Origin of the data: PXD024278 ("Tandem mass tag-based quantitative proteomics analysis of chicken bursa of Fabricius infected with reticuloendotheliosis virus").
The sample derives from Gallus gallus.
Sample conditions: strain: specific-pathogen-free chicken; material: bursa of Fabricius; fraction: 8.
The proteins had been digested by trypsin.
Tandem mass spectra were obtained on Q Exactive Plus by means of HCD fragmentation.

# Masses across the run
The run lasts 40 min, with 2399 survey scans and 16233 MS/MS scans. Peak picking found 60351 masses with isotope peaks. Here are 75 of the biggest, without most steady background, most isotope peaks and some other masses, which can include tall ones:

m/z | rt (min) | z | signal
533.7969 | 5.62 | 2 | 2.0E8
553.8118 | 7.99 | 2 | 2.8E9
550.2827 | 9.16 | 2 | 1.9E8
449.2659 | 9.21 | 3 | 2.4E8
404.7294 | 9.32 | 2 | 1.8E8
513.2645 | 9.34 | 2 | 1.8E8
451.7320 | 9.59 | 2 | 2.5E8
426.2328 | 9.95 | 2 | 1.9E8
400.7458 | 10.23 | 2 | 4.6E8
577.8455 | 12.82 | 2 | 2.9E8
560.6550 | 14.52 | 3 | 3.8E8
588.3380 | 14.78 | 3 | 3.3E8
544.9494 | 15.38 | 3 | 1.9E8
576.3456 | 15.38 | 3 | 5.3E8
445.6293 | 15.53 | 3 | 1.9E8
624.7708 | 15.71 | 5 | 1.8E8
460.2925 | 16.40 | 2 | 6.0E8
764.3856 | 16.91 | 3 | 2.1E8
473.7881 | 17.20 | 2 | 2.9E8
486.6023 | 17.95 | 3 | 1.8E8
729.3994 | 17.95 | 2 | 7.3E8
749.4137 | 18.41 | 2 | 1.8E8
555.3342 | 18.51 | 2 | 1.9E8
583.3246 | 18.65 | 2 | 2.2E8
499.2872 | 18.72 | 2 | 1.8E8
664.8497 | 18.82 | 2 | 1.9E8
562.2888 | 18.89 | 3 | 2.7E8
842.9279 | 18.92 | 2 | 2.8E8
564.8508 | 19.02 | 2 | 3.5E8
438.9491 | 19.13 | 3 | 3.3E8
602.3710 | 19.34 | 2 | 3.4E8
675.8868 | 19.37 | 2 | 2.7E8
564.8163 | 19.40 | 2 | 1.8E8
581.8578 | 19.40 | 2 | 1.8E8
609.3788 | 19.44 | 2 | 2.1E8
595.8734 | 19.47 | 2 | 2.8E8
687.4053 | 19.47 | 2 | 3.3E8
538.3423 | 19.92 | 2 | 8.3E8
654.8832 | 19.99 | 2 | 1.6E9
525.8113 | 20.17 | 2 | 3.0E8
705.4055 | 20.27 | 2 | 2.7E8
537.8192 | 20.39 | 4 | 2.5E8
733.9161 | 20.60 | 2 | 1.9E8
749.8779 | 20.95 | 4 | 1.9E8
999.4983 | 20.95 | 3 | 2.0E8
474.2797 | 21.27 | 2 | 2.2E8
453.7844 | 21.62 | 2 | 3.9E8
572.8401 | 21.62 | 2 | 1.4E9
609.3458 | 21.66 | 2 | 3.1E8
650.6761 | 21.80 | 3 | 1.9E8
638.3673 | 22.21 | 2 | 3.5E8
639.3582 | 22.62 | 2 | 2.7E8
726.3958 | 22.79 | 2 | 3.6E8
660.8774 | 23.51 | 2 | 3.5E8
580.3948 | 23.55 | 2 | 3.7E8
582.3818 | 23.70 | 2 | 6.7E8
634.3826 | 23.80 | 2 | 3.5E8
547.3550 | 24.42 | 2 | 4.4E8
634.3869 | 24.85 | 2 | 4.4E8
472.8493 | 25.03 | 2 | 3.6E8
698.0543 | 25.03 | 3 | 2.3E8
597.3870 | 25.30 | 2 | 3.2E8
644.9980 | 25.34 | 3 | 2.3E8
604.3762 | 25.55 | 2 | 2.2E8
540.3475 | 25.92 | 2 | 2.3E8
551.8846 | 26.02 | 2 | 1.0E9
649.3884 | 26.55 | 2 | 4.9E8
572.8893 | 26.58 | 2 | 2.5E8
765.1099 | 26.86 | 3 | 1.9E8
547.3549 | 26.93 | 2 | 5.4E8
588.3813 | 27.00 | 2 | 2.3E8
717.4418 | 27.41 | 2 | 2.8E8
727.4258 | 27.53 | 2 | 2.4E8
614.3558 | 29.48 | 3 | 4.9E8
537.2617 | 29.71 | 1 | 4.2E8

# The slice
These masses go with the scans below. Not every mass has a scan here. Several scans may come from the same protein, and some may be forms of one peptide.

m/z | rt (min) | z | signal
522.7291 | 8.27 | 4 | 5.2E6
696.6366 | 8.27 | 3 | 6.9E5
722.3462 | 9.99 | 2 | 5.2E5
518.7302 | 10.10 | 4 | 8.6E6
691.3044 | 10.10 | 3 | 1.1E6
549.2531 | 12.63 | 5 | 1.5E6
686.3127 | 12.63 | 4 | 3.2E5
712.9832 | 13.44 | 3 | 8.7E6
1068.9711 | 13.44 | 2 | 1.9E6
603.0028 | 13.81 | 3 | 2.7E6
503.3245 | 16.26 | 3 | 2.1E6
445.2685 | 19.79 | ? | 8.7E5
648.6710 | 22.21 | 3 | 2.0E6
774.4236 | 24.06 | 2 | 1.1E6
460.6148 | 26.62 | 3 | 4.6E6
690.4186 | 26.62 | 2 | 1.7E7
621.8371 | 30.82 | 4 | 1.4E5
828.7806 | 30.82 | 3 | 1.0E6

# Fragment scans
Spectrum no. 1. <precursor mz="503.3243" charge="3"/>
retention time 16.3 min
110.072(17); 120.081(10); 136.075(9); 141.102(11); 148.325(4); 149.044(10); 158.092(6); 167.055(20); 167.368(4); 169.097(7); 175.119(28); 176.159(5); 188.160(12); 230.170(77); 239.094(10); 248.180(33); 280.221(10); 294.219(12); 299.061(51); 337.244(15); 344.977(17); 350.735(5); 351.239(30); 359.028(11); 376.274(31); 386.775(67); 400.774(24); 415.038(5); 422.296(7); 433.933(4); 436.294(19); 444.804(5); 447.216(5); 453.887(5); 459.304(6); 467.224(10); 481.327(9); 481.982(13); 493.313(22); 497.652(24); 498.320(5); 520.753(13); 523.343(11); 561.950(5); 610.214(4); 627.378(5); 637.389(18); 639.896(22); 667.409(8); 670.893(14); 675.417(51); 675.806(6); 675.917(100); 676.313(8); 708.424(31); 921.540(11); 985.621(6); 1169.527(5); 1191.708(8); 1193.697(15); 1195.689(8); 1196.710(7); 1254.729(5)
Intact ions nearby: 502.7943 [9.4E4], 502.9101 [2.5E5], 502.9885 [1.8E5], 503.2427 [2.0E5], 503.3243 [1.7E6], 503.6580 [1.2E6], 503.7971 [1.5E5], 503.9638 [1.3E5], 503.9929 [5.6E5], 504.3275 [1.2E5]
Assignments: {"376.274": "y1 +K(+229.16)", "523.343": "y2 +F", "637.389": "y3 +N", "708.424": "y4 +A", "921.540": "y6 +NV", "294.219": "b1++ +(+229.16)-K(+229.16)", "351.239": "b2++ +N", "400.774": "b3++ +V", "436.294": "b4++ +A", "985.621": "b5 +N", "493.313": "b5++", "497.652": "prec-NH3+++", "120.081": "immonium F", "230.170": "intact tag"}
Best hit: (+229.16)-K(+229.16)NVANFK(+229.16) (confidence 0.99)
From: Histone deacetylase 1 (HDAC1, P56517)

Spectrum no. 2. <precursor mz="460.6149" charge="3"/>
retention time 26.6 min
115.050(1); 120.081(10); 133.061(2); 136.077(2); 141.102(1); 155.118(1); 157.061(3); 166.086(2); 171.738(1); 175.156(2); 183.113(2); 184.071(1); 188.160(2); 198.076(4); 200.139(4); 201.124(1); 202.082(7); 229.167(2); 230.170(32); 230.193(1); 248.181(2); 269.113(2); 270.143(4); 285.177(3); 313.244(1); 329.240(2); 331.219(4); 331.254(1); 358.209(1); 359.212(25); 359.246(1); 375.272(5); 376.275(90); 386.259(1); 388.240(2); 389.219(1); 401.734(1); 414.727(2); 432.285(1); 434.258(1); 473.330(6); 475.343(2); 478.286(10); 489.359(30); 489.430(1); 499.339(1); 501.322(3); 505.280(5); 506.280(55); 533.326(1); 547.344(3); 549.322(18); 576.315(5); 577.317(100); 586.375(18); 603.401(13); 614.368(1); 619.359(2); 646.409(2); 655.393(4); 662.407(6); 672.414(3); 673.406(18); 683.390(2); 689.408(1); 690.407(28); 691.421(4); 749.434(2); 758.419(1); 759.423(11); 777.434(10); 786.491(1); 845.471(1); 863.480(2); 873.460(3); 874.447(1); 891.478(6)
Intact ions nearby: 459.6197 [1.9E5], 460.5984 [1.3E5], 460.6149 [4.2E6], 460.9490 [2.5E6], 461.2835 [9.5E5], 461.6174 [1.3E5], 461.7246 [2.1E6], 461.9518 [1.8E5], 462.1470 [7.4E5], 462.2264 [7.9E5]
Assignments: {"376.275": "y1 +K(+229.16)", "489.359": "y2 +L", "603.401": "y3 +N", "359.212": "b1 +(+229.16)-E", "506.280": "b2 +F", "577.317": "b3 +A", "690.407": "b4 +L", "777.434": "b5 +S", "891.478": "b6 +N", "359.246": "y1-NH3", "586.375": "y3-NH3", "673.406": "y4-NH3", "786.491": "y5-NH3", "759.423": "b5-H2O", "873.460": "b6-H2O", "874.447": "b6-NH3", "331.219": "a1", "478.286": "a2", "549.322": "a3", "662.407": "a4", "749.434": "a5", "863.480": "a6", "183.113": "LS-H2O internal", "184.071": "SN-H2O internal", "201.124": "LS internal", "202.082": "SN internal", "120.081": "immonium F", "230.170": "intact tag"}
Best hit: (+229.16)-EFALSNLK(+229.16) (confidence 0.99)
From: RNA helicase (LOC121108097, A0A8V0ZPM1)

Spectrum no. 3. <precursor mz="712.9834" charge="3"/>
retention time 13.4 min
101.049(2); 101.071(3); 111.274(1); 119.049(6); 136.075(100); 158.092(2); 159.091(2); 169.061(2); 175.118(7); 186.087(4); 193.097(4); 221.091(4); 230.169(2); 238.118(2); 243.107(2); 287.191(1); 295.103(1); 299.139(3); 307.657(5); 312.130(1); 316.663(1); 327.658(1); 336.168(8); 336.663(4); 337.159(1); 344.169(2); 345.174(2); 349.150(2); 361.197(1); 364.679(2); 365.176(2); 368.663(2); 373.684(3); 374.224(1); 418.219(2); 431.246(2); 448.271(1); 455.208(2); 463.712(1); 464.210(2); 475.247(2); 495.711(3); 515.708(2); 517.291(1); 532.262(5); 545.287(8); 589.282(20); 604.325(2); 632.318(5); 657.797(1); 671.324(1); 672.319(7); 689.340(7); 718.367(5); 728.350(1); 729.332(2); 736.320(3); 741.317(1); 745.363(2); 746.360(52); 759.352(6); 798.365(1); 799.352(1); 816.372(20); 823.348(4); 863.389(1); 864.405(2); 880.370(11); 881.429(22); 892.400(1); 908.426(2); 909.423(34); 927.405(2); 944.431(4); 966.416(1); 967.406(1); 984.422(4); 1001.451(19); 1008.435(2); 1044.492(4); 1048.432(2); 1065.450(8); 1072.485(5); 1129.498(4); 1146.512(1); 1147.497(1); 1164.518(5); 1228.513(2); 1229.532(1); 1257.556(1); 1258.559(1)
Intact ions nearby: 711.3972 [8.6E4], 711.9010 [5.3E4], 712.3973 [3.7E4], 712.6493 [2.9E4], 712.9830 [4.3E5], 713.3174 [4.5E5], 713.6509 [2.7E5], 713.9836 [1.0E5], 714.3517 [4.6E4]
Assignments: {"175.118": "y1 +R", "361.197": "y2 +W", "418.219": "y3 +G", "532.262": "y5 +GG", "589.282": "y6 +G", "736.320": "y7 +M(+15.99)", "368.663": "y7++", "823.348": "y8 +S", "880.370": "y9 +G", "1008.435": "y10 +Q", "1065.450": "y11 +G", "1228.513": "y12 +Y", "287.191": "b1 +(+229.16)-G", "374.224": "b2 +S", "431.246": "b3 +G", "545.287": "b4 +N", "632.318": "b5 +S", "689.340": "b6 +G", "746.360": "b7 +G", "909.423": "b8 +Y", "1072.485": "b9 +Y", "1129.498": "b10 +G", "1257.556": "b11 +Q", "158.092": "y1-NH3", "344.169": "y2-NH3", "336.663": "y7-CH4SO++", "759.352": "y8-CH4SO", "816.372": "y9-CH4SO", "944.431": "y10-CH4SO", "495.711": "y10-H2O++", "1001.451": "y11-CH4SO", "1048.432": "y11-NH3", "1164.518": "y12-CH4SO", "671.324": "b6-H2O", "672.319": "b6-NH3", "728.350": "b7-H2O", "729.332": "b7-NH3", "892.400": "b8-NH3", "517.291": "a4", "604.325": "a5", "718.367": "a7", "881.429": "a8", "1044.492": "a9", "186.087": "GQ internal", "193.097": "GY-CO internal", "221.091": "GY internal", "243.107": "GQG internal", "349.150": "YGQ internal", "101.071": "immonium Q", "136.075": "immonium Y", "159.091": "immonium W", "230.169": "intact tag", "1258.559": "b11 M+1"}
Best hit: (+229.16)-GSGNSGGYYGQGSM(+15.99)GGGGWR (confidence 0.99)
From: RRM domain-containing protein (RCJMB04_21b18, Q5F3D2)

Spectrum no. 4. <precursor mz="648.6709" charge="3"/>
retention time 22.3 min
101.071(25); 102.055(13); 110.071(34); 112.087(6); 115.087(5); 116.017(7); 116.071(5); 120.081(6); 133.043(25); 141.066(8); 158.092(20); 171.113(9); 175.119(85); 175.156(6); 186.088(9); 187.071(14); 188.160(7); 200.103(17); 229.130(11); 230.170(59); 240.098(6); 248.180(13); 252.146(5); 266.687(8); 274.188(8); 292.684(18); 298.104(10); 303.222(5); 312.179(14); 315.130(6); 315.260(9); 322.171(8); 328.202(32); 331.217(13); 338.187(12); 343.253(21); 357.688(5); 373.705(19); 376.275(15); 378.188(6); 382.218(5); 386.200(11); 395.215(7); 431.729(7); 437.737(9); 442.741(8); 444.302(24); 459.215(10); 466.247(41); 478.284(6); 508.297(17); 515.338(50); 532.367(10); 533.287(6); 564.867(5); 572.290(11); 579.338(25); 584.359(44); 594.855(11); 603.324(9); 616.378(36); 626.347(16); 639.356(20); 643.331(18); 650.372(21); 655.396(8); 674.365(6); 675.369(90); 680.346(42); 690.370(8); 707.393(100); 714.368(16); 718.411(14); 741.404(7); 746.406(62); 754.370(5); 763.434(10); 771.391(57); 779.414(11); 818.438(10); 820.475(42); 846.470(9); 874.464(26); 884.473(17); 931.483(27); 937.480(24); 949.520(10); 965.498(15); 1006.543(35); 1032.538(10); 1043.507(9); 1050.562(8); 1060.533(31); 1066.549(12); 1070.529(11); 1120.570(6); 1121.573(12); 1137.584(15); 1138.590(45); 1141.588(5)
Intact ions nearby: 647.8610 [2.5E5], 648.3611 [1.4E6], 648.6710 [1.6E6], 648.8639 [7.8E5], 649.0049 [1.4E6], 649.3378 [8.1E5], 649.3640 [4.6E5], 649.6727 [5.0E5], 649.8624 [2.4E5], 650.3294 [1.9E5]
Assignments: {"175.119": "y1 +R", "312.179": "y2 +H", "459.215": "y3 +M(+15.99)", "572.290": "y4 +L", "643.331": "y5 +A", "322.171": "y5++", "714.368": "y6 +A", "357.688": "y6++", "771.391": "y7 +G", "386.200": "y7++", "884.473": "y8 +L", "442.741": "y8++", "1070.529": "y10 +GE", "343.253": "b1 +(+229.16)-I", "444.302": "b2 +T", "515.338": "b3 +A", "675.369": "b4 +C(+57.02)", "746.406": "b5 +A", "874.464": "b6 +Q", "931.483": "b7 +G", "1060.533": "b8 +E", "158.092": "y1-NH3", "395.215": "y3-CH4SO", "508.297": "y4-CH4SO", "579.338": "y5-CH4SO", "650.372": "y6-CH4SO", "707.393": "y7-CH4SO", "754.370": "y7-NH3", "820.475": "y8-CH4SO", "949.520": "y9-CH4SO", "1006.543": "y10-CH4SO", "1043.507": "b8-NH3", "315.260": "a1", "718.411": "a5", "846.470": "a6", "1032.538": "a8", "200.103": "GAA internal", "315.130": "QGE internal", "101.071": "immonium Q", "102.055": "immonium E", "110.071": "immonium H", "112.087": "immonium R-NH3", "133.043": "immonium C(cam)", "230.170": "intact tag"}
Best hit: (+229.16)-ITAC(+57.02)AQGELGAALM(+15.99)HR (confidence 0.99)
From: Gamma-interferon-inducible lysosomal thiol reductase (IFI30, A0A8V1AG08)
Further peaks fit a co-eluting peptide: (+229.16)-TFSDVTGLAR [z=2] - b2 478.284, y6 616.378, b4 680.346, b5 779.414, y8 818.438, b7 937.480, y9 965.498, b8 1050.562

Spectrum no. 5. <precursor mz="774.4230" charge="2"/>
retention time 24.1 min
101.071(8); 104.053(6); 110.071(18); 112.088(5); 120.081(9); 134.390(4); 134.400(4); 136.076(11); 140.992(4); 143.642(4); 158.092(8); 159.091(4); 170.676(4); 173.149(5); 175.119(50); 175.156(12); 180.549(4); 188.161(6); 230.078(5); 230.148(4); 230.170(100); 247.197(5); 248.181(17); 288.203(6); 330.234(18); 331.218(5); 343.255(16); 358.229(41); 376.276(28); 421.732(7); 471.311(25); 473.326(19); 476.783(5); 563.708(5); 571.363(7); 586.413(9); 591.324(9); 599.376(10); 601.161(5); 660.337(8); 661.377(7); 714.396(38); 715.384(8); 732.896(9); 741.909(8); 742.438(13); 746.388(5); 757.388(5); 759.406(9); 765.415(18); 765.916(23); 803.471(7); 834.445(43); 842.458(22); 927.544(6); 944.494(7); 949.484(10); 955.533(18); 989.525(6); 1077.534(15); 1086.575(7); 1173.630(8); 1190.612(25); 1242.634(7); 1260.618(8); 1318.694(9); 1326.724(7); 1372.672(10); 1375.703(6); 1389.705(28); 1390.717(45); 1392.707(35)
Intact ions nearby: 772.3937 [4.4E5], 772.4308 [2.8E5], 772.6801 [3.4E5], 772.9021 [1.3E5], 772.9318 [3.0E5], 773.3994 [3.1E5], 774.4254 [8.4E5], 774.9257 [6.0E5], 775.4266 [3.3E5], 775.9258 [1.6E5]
Assignments: {"175.119": "y1 +R", "288.203": "y2 +I", "834.445": "y7", "949.484": "y8 +D", "1077.534": "y9 +Q", "1190.612": "y10 +I", "358.229": "b1 +(+229.16)-Q", "471.311": "b2 +I", "599.376": "b3 +Q", "714.396": "b4 +D", "842.458": "b5 +Q", "955.533": "b6 +L", "1086.575": "b7 +M", "1173.630": "b8 +S", "158.092": "y1-NH3", "1242.634": "b9-H2O", "330.234": "a1", "927.544": "a6", "765.415": "prec-H2O++", "765.916": "prec-NH3++", "101.071": "immonium Q", "104.053": "immonium M", "112.088": "immonium R-NH3", "230.170": "intact tag"}
Best hit: (+229.16)-QIQDQLMSSIR (confidence 0.99)
From: Phosducin-like protein 3 (PDCL3, Q5ZL90)

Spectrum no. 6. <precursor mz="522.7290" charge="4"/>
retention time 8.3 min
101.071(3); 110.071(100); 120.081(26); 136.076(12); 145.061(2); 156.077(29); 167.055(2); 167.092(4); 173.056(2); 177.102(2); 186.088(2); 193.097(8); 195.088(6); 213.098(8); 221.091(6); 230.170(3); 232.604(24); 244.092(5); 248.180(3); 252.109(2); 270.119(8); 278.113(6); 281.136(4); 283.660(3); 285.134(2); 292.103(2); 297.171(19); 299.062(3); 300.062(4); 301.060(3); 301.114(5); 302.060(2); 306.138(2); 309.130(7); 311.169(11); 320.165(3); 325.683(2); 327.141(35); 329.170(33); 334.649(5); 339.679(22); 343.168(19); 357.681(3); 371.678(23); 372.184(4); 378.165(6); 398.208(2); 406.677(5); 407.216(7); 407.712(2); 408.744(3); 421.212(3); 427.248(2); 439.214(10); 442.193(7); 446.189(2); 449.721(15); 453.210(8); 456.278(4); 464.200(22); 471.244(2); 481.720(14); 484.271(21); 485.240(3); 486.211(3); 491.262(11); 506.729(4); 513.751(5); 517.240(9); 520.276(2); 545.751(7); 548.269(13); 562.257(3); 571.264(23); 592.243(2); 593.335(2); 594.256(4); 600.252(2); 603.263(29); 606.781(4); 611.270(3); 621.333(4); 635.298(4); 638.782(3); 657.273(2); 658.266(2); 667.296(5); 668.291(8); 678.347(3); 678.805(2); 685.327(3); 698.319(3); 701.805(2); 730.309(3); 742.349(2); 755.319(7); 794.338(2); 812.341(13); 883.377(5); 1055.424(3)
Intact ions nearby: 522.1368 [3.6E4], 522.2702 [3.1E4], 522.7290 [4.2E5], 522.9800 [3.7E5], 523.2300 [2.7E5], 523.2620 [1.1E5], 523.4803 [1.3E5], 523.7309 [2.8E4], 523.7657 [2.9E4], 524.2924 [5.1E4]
Assignments: {"156.077": "y1 +H", "213.098": "y2 +G", "270.119": "y3 +G", "327.141": "y4 +G", "464.200": "y5 +H", "232.604": "y5++", "611.270": "y6 +F", "306.138": "y6++", "668.291": "y7 +G", "334.649": "y7++", "755.319": "y8 +S", "378.165": "y8++", "812.341": "y9 +G", "406.677": "y9++", "883.377": "y10 +A", "442.193": "y10++", "1055.424": "y12 +GD", "592.243": "y14++ +GA", "548.269": "b4", "685.327": "b5 +H", "343.168": "b5++", "742.349": "b6 +G", "371.678": "b6++", "453.210": "b7++ +Y", "481.720": "b8++ +G", "517.240": "b9++ +A", "545.751": "b10++ +G", "603.263": "b11++ +D", "638.782": "b12++ +A", "667.296": "b13++ +G", "195.088": "y2-H2O", "252.109": "y3-H2O", "309.130": "y4-H2O", "794.338": "y9-H2O", "427.248": "b3-CH4SO", "484.271": "b4-CH4SO", "621.333": "b5-CH4SO", "678.347": "b6-CH4SO", "594.256": "b11-H2O++", "701.805": "b14-H2O++", "730.309": "b15-H2O++", "520.276": "a4", "506.729": "prec-CH4SO++++", "145.061": "GS internal", "173.056": "GD internal", "186.088": "GAG internal", "193.097": "GY-CO internal", "221.091": "GY internal", "244.092": "AGD internal", "278.113": "GYG internal", "285.134": "FH internal", "301.114": "GAGD internal", "110.071": "immonium H", "120.081": "immonium F", "136.076": "immonium Y", "230.170": "intact tag"}
Best hit: (+229.16)-GM(+15.99)GGHGYGAGDAGSGFHGGGH (confidence 0.99)
From: RRM domain-containing protein (RCJMB04_21b18, Q5F3D2)

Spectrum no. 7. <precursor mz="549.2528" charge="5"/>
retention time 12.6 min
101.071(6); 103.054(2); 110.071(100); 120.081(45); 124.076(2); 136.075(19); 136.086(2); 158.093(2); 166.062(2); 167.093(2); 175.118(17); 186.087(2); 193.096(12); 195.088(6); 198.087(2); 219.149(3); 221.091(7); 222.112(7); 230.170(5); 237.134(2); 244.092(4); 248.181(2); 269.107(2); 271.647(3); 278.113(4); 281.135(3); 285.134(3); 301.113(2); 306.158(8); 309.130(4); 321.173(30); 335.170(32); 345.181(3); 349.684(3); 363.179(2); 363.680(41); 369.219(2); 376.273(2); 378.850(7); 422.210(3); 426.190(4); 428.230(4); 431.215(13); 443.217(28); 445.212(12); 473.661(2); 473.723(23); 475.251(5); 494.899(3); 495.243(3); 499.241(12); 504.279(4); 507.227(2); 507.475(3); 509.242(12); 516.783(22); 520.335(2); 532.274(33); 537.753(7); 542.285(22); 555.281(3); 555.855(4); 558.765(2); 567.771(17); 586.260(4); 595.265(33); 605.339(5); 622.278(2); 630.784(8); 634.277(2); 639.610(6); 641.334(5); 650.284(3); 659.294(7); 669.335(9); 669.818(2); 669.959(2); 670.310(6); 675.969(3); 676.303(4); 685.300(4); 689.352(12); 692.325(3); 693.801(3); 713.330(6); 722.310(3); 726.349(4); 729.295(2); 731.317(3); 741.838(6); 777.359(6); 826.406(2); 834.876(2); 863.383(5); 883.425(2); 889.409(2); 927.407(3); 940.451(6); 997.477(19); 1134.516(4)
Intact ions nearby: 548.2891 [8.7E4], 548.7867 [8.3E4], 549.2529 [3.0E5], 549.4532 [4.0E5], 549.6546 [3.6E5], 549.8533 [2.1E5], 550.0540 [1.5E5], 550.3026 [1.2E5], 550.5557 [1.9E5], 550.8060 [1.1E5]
Assignments: {"175.118": "y1 +R", "306.158": "y2 +M", "443.217": "y3 +H", "222.112": "y3++", "542.285": "y4 +V", "271.647": "y4++", "689.352": "y5 +F", "345.181": "y5++", "826.406": "y6 +H", "883.425": "y7 +G", "940.451": "y8 +G", "997.477": "y9 +G", "499.241": "y9++", "567.771": "y10++ +H", "378.850": "y10+++", "669.818": "y12++ +GF", "713.330": "y13++ +S", "741.838": "y14++ +G", "494.899": "y14+++", "777.359": "y15++ +A", "834.876": "y16++ +D", "863.383": "y17++ +G", "927.407": "y19++ +GA", "475.251": "b3 +(+229.16)-GMG", "532.274": "b4 +G", "669.335": "b5 +H", "335.170": "b5++", "726.349": "b6 +G", "363.680": "b6++", "889.409": "b7 +Y", "445.212": "b7++", "473.723": "b8++ +G", "509.242": "b9++ +A", "537.753": "b10++ +G", "595.265": "b11++ +D", "630.784": "b12++ +A", "659.294": "b13++ +G", "731.317": "b15++ +SG", "639.610": "b20+++", "685.300": "b21+++ +H", "158.093": "y1-NH3", "426.190": "y3-NH3", "586.260": "b11-H2O++", "650.284": "b13-H2O++", "693.801": "b14-H2O++", "722.310": "b15-H2O++", "504.279": "a4", "641.334": "a5", "167.093": "GH-CO internal", "186.087": "GAG internal", "193.096": "GY-CO internal", "195.088": "GH internal", "221.091": "GY internal", "237.134": "VH internal", "244.092": "AGD internal", "269.107": "HM internal", "278.113": "GYG internal", "285.134": "FH internal", "301.113": "GAGD internal", "309.130": "GGHG internal", "110.071": "immonium H", "120.081": "immonium F", "136.075": "immonium Y", "230.170": "intact tag"}
Best hit: (+229.16)-GMGGHGYGAGDAGSGFHGGGHFVHMR (confidence 0.99)
From: RRM domain-containing protein (RCJMB04_21b18, Q5F3D2)

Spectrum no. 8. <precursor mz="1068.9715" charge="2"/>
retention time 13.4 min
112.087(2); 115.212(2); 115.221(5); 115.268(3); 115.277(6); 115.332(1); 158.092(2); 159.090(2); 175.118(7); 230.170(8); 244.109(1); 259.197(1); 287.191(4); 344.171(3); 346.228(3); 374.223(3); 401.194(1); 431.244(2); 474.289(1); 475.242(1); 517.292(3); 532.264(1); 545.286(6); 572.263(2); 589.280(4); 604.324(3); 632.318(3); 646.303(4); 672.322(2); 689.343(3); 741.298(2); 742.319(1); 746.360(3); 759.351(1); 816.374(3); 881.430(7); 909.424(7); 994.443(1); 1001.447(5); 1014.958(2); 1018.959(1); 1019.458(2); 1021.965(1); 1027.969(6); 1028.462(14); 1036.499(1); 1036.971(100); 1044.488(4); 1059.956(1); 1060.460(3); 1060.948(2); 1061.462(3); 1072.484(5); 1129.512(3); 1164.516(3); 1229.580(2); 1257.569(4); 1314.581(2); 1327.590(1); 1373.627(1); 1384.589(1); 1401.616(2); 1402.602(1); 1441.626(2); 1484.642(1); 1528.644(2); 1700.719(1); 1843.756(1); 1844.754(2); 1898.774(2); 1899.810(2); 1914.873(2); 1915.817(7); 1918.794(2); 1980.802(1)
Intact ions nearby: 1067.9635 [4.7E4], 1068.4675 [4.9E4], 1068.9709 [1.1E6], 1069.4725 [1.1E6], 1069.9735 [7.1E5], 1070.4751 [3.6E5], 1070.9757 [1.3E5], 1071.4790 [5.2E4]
Same neutral mass as scan 3, in a different charge state and at about the same time. Recurring here: that scan's b7, b8, b9, b10, b11, y1, y5 and y6.
Assignments: {"175.118": "y1 +R", "475.242": "y4 +GGW", "532.264": "y5 +G", "589.280": "y6 +G", "287.191": "b1 +(+229.16)-G", "374.223": "b2 +S", "431.244": "b3 +G", "545.286": "b4 +N", "632.318": "b5 +S", "689.343": "b6 +G", "746.360": "b7 +G", "909.424": "b8 +Y", "1072.484": "b9 +Y", "1129.512": "b10 +G", "1257.569": "b11 +Q", "1314.581": "b12 +G", "1401.616": "b13 +S", "158.092": "y1-NH3", "344.171": "y2-NH3", "401.194": "y3-NH3", "572.263": "y6-NH3", "759.351": "y8-CH4SO", "816.374": "y9-CH4SO", "1001.447": "y11-CH4SO", "1164.516": "y12-CH4SO", "1441.626": "y15-CH4SO", "1528.644": "y16-CH4SO", "672.322": "b6-NH3", "1384.589": "b13-NH3", "259.197": "a1", "346.228": "a2", "517.292": "a4", "604.324": "a5", "881.430": "a8", "1044.488": "a9", "1229.580": "a11", "1373.627": "a13", "1036.971": "prec-CH4SO++", "1059.956": "prec-H2O++", "1060.460": "prec-NH3++", "112.087": "immonium R-NH3", "159.090": "immonium W", "230.170": "intact tag"}
Best hit: (+229.16)-GSGNSGGYYGQGSM(+15.99)GGGGWR (confidence 0.99)
From: RRM domain-containing protein (RCJMB04_21b18, Q5F3D2)

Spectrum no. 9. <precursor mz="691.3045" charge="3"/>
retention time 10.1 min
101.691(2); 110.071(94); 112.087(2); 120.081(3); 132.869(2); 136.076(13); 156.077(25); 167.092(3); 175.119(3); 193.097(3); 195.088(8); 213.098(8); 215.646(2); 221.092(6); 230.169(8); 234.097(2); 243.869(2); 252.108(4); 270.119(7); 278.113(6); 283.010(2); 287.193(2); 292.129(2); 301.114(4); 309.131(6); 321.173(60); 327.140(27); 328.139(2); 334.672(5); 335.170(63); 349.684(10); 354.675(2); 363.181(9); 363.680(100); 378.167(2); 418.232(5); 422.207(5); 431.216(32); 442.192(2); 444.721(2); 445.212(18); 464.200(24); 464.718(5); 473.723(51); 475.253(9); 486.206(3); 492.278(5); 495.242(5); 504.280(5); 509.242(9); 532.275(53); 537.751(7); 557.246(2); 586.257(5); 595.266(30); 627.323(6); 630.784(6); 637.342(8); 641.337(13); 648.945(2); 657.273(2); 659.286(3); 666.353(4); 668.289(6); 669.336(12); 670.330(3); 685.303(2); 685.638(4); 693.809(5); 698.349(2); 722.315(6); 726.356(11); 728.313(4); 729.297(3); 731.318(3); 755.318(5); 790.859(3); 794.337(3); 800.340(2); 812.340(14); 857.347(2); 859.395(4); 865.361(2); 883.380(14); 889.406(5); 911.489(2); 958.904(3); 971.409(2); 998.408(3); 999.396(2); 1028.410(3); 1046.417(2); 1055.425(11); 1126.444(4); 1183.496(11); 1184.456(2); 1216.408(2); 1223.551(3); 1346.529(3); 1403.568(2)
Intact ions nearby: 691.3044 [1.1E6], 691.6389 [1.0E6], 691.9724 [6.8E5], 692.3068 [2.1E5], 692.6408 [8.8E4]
Relative to scan 6, this peptide measures about 16.00 Da lighter. Shared peaks include scan 6's y5, y7, y8, y8++, y9, y10, y10++ and y12. Moved by the same mass, divided by the ion's charge: that scan's b4 to 532.275, b5 to 669.336, b5++ to 335.170, b6 to 726.356, b6++ to 363.680.
Assignments: {"156.077": "y1 +H", "213.098": "y2 +G", "270.119": "y3 +G", "327.140": "y4 +G", "464.200": "y5 +H", "668.289": "y7 +GF", "755.318": "y8 +S", "378.167": "y8++", "812.340": "y9 +G", "883.380": "y10 +A", "442.192": "y10++", "998.408": "y11 +D", "1055.425": "y12 +G", "1183.496": "y14 +GA", "1403.568": "y16 +GY", "287.193": "b1 +(+229.16)-G", "418.232": "b2 +M", "475.253": "b3 +G", "532.275": "b4 +G", "669.336": "b5 +H", "335.170": "b5++", "726.356": "b6 +G", "363.680": "b6++", "889.406": "b7 +Y", "445.212": "b7++", "473.723": "b8++ +G", "509.242": "b9++ +A", "537.751": "b10++ +G", "595.266": "b11++ +D", "630.784": "b12++ +A", "659.286": "b13++ +G", "731.318": "b15++ +SG", "958.904": "b20++", "195.088": "y2-H2O", "252.108": "y3-H2O", "309.131": "y4-H2O", "794.337": "y9-H2O", "865.361": "y10-H2O", "354.675": "b6-H2O++", "464.718": "b8-H2O++", "586.257": "b11-H2O++", "693.809": "b14-H2O++", "722.315": "b15-H2O++", "504.280": "a4", "641.337": "a5", "685.303": "prec-H2O+++", "193.097": "GY-CO internal", "221.092": "GY internal", "278.113": "GYG internal", "292.129": "YGA internal", "301.114": "GAGD internal", "110.071": "immonium H", "120.081": "immonium F", "136.076": "immonium Y", "230.169": "intact tag", "685.638": "prec-H2O+++ M+1"}
Best hit: (+229.16)-GMGGHGYGAGDAGSGFHGGGH (confidence 0.99)
From: RRM domain-containing protein (RCJMB04_21b18, Q5F3D2)

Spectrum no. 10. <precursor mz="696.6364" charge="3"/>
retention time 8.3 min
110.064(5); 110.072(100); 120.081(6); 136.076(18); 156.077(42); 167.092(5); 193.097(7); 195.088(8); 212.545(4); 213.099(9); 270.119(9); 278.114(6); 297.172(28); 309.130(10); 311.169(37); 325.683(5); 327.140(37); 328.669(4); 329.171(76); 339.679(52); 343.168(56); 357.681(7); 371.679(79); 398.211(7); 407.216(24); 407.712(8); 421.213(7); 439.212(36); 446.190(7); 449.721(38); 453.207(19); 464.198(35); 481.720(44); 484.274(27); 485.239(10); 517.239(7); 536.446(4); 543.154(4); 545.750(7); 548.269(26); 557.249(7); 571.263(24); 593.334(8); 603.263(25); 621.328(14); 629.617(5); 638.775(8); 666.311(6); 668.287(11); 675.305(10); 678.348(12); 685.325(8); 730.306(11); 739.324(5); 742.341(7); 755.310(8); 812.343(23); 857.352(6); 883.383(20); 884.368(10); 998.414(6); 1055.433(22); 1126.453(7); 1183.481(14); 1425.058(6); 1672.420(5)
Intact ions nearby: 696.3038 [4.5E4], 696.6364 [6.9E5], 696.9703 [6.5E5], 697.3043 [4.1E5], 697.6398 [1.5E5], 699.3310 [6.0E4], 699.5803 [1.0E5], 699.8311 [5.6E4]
The same neutral mass as scan 6, in a different charge state and at about the same time. Shared peaks include that scan's y3, y4, y5, y7, y8, y9, y10 and y12.
Assignments: {"156.077": "y1 +H", "213.099": "y2 +G", "270.119": "y3 +G", "327.140": "y4 +G", "464.198": "y5 +H", "668.287": "y7 +GF", "755.310": "y8 +S", "812.343": "y9 +G", "883.383": "y10 +A", "998.414": "y11 +D", "1055.433": "y12 +G", "1126.453": "y13 +A", "1183.481": "y14 +G", "548.269": "b4", "685.325": "b5 +H", "343.168": "b5++", "742.341": "b6 +G", "371.679": "b6++", "453.207": "b7++ +Y", "481.720": "b8++ +G", "517.239": "b9++ +A", "545.750": "b10++ +G", "603.263": "b11++ +D", "638.775": "b12++ +A", "739.324": "b15++ +GSG", "195.088": "y2-H2O", "309.130": "y4-H2O", "484.274": "b4-CH4SO", "621.328": "b5-CH4SO", "678.348": "b6-CH4SO", "730.306": "b15-H2O++", "675.305": "prec-CH4SO+++", "278.114": "GYG internal", "110.072": "immonium H", "120.081": "immonium F", "136.076": "immonium Y"}
Best hit: (+229.16)-GM(+15.99)GGHGYGAGDAGSGFHGGGH (confidence 0.99)
From: RRM domain-containing protein (RCJMB04_21b18, Q5F3D2)

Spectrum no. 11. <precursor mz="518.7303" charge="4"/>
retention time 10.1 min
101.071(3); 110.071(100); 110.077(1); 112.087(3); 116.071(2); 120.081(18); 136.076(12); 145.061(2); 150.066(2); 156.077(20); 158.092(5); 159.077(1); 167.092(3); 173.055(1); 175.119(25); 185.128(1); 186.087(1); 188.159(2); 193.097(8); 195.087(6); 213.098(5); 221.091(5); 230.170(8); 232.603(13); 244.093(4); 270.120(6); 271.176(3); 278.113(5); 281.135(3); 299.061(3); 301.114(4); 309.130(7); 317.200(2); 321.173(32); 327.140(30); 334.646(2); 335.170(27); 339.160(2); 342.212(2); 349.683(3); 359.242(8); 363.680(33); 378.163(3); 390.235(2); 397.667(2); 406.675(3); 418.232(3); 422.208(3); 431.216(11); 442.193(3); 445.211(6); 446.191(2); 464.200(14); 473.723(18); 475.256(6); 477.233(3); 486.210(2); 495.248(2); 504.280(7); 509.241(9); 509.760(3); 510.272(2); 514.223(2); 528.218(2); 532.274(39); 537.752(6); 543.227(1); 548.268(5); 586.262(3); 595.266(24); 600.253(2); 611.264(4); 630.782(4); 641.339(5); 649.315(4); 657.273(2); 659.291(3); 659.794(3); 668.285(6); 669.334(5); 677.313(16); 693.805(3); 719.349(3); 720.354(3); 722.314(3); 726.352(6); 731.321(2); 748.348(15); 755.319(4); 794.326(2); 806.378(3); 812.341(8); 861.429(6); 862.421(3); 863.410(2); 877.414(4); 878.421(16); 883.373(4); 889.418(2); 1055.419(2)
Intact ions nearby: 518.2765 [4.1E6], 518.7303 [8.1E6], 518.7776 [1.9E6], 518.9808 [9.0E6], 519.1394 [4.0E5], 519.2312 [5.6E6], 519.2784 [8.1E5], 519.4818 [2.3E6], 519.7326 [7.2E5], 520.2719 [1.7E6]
The same neutral mass as scan 9, in a different charge state and at about the same time. The peaks in common include that scan's y5, y7, y8, y8++, y9, y10, y10++ and y12.
Assignments: {"156.077": "y1 +H", "213.098": "y2 +G", "270.120": "y3 +G", "327.140": "y4 +G", "464.200": "y5 +H", "232.603": "y5++", "611.264": "y6 +F", "668.285": "y7 +G", "334.646": "y7++", "755.319": "y8 +S", "378.163": "y8++", "812.341": "y9 +G", "406.675": "y9++", "883.373": "y10 +A", "442.193": "y10++", "1055.419": "y12 +GD", "528.218": "y12++", "418.232": "b2 +(+229.16)-GM", "475.256": "b3 +G", "532.274": "b4 +G", "669.334": "b5 +H", "335.170": "b5++", "726.352": "b6 +G", "363.680": "b6++", "889.418": "b7 +Y", "445.211": "b7++", "473.723": "b8++ +G", "509.241": "b9++ +A", "537.752": "b10++ +G", "595.266": "b11++ +D", "630.782": "b12++ +A", "659.291": "b13++ +G", "731.321": "b15++ +SG", "195.087": "y2-H2O", "309.130": "y4-H2O", "794.326": "y9-H2O", "397.667": "y9-H2O++", "586.262": "b11-H2O++", "693.805": "b14-H2O++", "722.314": "b15-H2O++", "390.235": "a2", "504.280": "a4", "641.339": "a5", "145.061": "GS internal", "173.055": "GD internal", "186.087": "GAG internal", "193.097": "GY-CO internal", "221.091": "GY internal", "244.093": "AGD internal", "278.113": "GYG internal", "301.114": "GAGD internal", "110.071": "immonium H", "120.081": "immonium F", "136.076": "immonium Y", "230.170": "intact tag", "659.794": "b13++ M+1"}
Best hit: (+229.16)-GMGGHGYGAGDAGSGFHGGGH (confidence 0.99)
From: RRM domain-containing protein (RCJMB04_21b18, Q5F3D2)

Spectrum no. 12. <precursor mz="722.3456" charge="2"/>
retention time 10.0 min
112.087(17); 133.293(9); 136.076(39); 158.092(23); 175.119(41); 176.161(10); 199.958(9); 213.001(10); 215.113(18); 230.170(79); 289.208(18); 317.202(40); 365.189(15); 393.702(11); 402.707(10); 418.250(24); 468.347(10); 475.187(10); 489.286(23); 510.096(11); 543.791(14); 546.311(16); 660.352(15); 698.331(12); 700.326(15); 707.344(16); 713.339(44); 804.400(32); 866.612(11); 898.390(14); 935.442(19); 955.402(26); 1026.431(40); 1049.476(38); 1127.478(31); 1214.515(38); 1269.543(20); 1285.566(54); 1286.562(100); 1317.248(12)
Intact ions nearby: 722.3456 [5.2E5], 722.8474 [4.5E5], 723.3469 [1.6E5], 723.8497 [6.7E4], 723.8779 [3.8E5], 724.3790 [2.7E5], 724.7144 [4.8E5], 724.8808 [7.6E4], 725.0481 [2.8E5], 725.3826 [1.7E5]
Assignments: {"175.119": "y1 +R", "898.390": "y10", "955.402": "y11 +G", "1026.431": "y12 +A", "1127.478": "y13 +T", "317.202": "b1 +(+229.16)-S", "418.250": "b2 +T", "489.286": "b3 +A", "546.311": "b4 +G", "660.352": "b6 +GG", "804.400": "b8 +SG", "935.442": "b9 +M", "1049.476": "b11 +GG", "158.092": "y1-NH3", "215.113": "y2-NH3", "289.208": "a1", "713.339": "prec-H2O++", "112.087": "immonium R-NH3", "136.076": "immonium Y", "230.170": "intact tag"}
Best hit: (+229.16)-STAGGGSGMGGYGR (confidence 0.99)
From: RRM domain-containing protein (RCJMB04_21b18, Q5F3D2)

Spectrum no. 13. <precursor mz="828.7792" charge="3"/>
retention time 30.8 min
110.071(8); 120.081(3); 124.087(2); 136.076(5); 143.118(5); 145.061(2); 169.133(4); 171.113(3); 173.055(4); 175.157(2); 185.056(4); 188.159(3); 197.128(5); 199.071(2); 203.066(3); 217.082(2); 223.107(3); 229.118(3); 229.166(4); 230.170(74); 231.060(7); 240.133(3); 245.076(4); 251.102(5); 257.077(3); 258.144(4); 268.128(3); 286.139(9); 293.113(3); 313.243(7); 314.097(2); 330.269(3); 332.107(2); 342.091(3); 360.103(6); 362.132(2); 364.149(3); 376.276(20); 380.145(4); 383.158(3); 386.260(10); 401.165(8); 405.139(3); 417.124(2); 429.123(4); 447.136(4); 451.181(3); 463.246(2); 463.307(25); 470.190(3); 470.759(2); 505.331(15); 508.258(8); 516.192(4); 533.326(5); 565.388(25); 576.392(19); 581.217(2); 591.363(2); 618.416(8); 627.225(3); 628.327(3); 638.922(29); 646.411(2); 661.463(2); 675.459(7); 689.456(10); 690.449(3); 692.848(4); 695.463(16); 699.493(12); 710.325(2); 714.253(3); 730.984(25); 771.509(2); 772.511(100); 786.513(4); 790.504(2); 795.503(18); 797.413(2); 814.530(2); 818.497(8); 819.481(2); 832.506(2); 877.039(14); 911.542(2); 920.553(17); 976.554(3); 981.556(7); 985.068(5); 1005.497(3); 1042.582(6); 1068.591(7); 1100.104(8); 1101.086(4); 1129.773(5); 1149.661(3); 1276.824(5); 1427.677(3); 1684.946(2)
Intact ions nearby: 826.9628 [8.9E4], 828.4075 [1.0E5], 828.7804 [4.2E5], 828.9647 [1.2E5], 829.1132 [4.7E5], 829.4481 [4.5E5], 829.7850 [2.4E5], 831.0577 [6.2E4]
Assignments: {"376.276": "y1 +K(+229.16)", "463.307": "y2 +S", "576.392": "y3 +I", "675.459": "y4 +V", "772.511": "y5 +P", "1129.773": "y6 +K(+229.16)", "565.388": "y6++", "638.922": "y7++ +F", "695.463": "y8++ +I", "730.984": "y9++ +A", "795.503": "y10++ +E", "877.039": "y11++ +Y", "920.553": "y12++ +S", "985.068": "y13++ +E", "1042.582": "y14++ +D", "1100.104": "y15++ +D", "173.055": "b2 +DG", "286.139": "b3 +I", "401.165": "b4 +D", "516.192": "b5 +D", "911.542": "y12-H2O++", "976.554": "y13-NH3++", "268.128": "b3-H2O", "383.158": "b4-H2O", "627.225": "b6-H2O", "714.253": "b7-H2O", "145.061": "a2", "258.144": "a3", "143.118": "GI-CO internal", "169.133": "PV-CO internal", "171.113": "GI internal", "197.128": "PV internal", "199.071": "ES-H2O internal", "203.066": "DD-CO internal", "217.082": "ES internal", "223.107": "SY-CO internal", "229.118": "ID internal", "231.060": "DD internal", "245.076": "DE internal", "251.102": "SY internal", "293.113": "YE internal", "314.097": "DES-H2O internal", "332.107": "DES internal", "342.091": "DDE-H2O internal", "360.103": "DDE internal", "362.132": "ESY-H2O internal", "364.149": "YEA internal", "380.145": "ESY internal", "447.136": "DDES internal", "451.181": "SYEA internal", "505.331": "FK(+229.16) internal", "618.416": "IFK(+229.16) internal", "689.456": "AIFK(+229.16) internal", "120.081": "immonium F", "136.076": "immonium Y", "230.170": "intact tag"}
Best hit: DGIDDESYEAIFK(+229.16)PVISK(+229.16) (confidence 0.99)
From: Histone deacetylase 1 (HDAC1, P56517)

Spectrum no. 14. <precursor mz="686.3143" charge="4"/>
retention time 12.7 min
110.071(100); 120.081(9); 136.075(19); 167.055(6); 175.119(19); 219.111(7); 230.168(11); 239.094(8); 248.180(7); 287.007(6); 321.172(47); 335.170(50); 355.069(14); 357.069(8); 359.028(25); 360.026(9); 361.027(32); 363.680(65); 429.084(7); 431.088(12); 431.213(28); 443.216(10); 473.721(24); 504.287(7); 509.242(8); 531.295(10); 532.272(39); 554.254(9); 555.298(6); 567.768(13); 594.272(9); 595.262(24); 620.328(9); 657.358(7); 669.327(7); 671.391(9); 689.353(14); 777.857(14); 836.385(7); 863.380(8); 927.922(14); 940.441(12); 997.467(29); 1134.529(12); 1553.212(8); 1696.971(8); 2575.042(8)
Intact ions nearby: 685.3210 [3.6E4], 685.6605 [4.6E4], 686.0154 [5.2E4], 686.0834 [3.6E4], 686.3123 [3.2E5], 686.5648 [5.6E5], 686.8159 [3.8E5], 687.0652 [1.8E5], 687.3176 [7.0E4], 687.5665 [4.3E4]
The same neutral mass as scan 7, at another charge and at about the same time. The peaks in common include scan 7's b11++, y1, y3, y5, y8, y9, y10++ and y17++.
Assignments: {"175.119": "y1 +R", "443.216": "y3 +HM", "689.353": "y5 +FV", "940.441": "y8 +GGH", "997.467": "y9 +G", "1134.529": "y10 +H", "567.768": "y10++", "863.380": "y17++", "532.272": "b4", "669.327": "b5 +H", "335.170": "b5++", "363.680": "b6++ +G", "473.721": "b8++ +YG", "509.242": "b9++ +A", "595.262": "b11++ +GD", "110.071": "immonium H", "120.081": "immonium F", "136.075": "immonium Y", "230.168": "intact tag"}
Best hit: (+229.16)-GMGGHGYGAGDAGSGFHGGGHFVHMR (confidence 0.90)
From: RRM domain-containing protein (RCJMB04_21b18, Q5F3D2)

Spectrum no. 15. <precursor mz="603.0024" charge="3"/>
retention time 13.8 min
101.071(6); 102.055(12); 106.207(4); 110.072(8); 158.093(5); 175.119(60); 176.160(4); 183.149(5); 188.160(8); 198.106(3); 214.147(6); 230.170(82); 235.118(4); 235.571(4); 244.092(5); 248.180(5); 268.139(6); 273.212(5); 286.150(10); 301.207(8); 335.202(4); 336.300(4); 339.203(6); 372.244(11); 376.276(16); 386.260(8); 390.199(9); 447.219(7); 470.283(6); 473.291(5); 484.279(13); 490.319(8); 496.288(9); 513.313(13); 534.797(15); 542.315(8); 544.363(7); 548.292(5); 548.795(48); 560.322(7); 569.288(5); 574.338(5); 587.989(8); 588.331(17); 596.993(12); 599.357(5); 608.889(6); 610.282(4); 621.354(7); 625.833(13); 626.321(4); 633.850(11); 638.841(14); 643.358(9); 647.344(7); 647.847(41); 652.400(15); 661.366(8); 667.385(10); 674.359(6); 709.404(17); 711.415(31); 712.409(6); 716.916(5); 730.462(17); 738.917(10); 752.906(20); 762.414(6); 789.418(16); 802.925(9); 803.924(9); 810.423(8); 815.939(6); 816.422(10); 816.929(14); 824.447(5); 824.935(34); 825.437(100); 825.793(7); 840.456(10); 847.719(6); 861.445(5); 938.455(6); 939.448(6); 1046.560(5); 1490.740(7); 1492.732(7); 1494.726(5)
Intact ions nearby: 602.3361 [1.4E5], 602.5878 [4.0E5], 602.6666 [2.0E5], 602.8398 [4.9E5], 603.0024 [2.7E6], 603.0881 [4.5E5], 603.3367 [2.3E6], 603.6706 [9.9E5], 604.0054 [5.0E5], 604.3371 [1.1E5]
Assignments: {"175.119": "y1 +R", "513.313": "y4 +PIQ", "711.415": "y6 +PT", "840.456": "y7 +E", "599.357": "y8++ +K(+229.16)", "709.404": "y10++ +GY", "390.199": "b1 +(+229.16)-C(+57.02)", "447.219": "b2 +G", "610.282": "b3 +Y", "484.279": "b4++ +K(+229.16)", "548.795": "b5++ +E", "647.847": "b7++ +PT", "752.906": "b9++ +PI", "816.929": "b10++ +Q", "158.093": "y1-NH3", "286.150": "y2-NH3", "496.288": "y4-NH3", "638.841": "b7-H2O++", "596.993": "prec-H2O+++", "339.203": "PIQ internal", "101.071": "immonium Q", "102.055": "immonium E", "230.170": "intact tag"}
Best hit: (+229.16)-C(+57.02)GYK(+229.16)EPTPIQR (confidence 0.99)
From: RNA helicase (LOC121108097, A0A8V0ZPM1)

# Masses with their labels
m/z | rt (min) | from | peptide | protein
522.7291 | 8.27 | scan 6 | (+229.16)-GM(+15.99)GGHGYGAGDAGSGFHGGGH | RRM domain-containing protein (Q5F3D2)
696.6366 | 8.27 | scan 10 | (+229.16)-GM(+15.99)GGHGYGAGDAGSGFHGGGH | RRM domain-containing protein (Q5F3D2)
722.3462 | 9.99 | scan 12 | (+229.16)-STAGGGSGMGGYGR | RRM domain-containing protein (Q5F3D2)
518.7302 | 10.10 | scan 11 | (+229.16)-GMGGHGYGAGDAGSGFHGGGH | RRM domain-containing protein (Q5F3D2)
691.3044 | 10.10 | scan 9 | (+229.16)-GMGGHGYGAGDAGSGFHGGGH | RRM domain-containing protein (Q5F3D2)
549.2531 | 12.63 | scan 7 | (+229.16)-GMGGHGYGAGDAGSGFHGGGHFVHMR | RRM domain-containing protein (Q5F3D2)
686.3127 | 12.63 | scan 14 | (+229.16)-GMGGHGYGAGDAGSGFHGGGHFVHMR | RRM domain-containing protein (Q5F3D2)
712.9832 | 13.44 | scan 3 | (+229.16)-GSGNSGGYYGQGSM(+15.99)GGGGWR | RRM domain-containing protein (Q5F3D2)
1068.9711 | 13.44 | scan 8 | (+229.16)-GSGNSGGYYGQGSM(+15.99)GGGGWR | RRM domain-containing protein (Q5F3D2)
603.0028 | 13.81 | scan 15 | (+229.16)-C(+57.02)GYK(+229.16)EPTPIQR | RNA helicase (A0A8V0ZPM1)
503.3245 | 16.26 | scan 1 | (+229.16)-K(+229.16)NVANFK(+229.16) | HDAC1
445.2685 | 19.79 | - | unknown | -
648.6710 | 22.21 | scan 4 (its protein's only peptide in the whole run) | (+229.16)-ITAC(+57.02)AQGELGAALM(+15.99)HR | IFI30 (rests on one peptide)
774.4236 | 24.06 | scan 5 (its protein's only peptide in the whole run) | (+229.16)-QIQDQLMSSIR | PDCL3 (rests on one peptide)
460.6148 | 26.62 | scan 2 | (+229.16)-EFALSNLK(+229.16) | RNA helicase (A0A8V0ZPM1)
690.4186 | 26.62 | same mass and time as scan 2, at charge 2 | (+229.16)-EFALSNLK(+229.16) | RNA helicase (A0A8V0ZPM1)
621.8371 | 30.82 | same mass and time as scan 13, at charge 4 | DGIDDESYEAIFK(+229.16)PVISK(+229.16) | HDAC1
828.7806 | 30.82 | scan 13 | DGIDDESYEAIFK(+229.16)PVISK(+229.16) | HDAC1

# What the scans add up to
- Scans 1 and 13: 2 peptides of Histone deacetylase 1 (HDAC1, P56517). These scans cover residues 230-247 and 432-438 of its 480 residues.
- Scans 2 and 15: 2 peptides of RNA helicase (LOC121108097, A0A8V0ZPM1). These scans cover residues 482-492 and 777-784 of its 1193 residues.
- Scans 3, 6, 7, 8, 9, 10, 11, 12 and 14: 4 peptides of RRM domain-containing protein (RCJMB04_21b18, Q5F3D2). These scans cover residues 178-203, 272-285 and 320-339 of its 342 residues.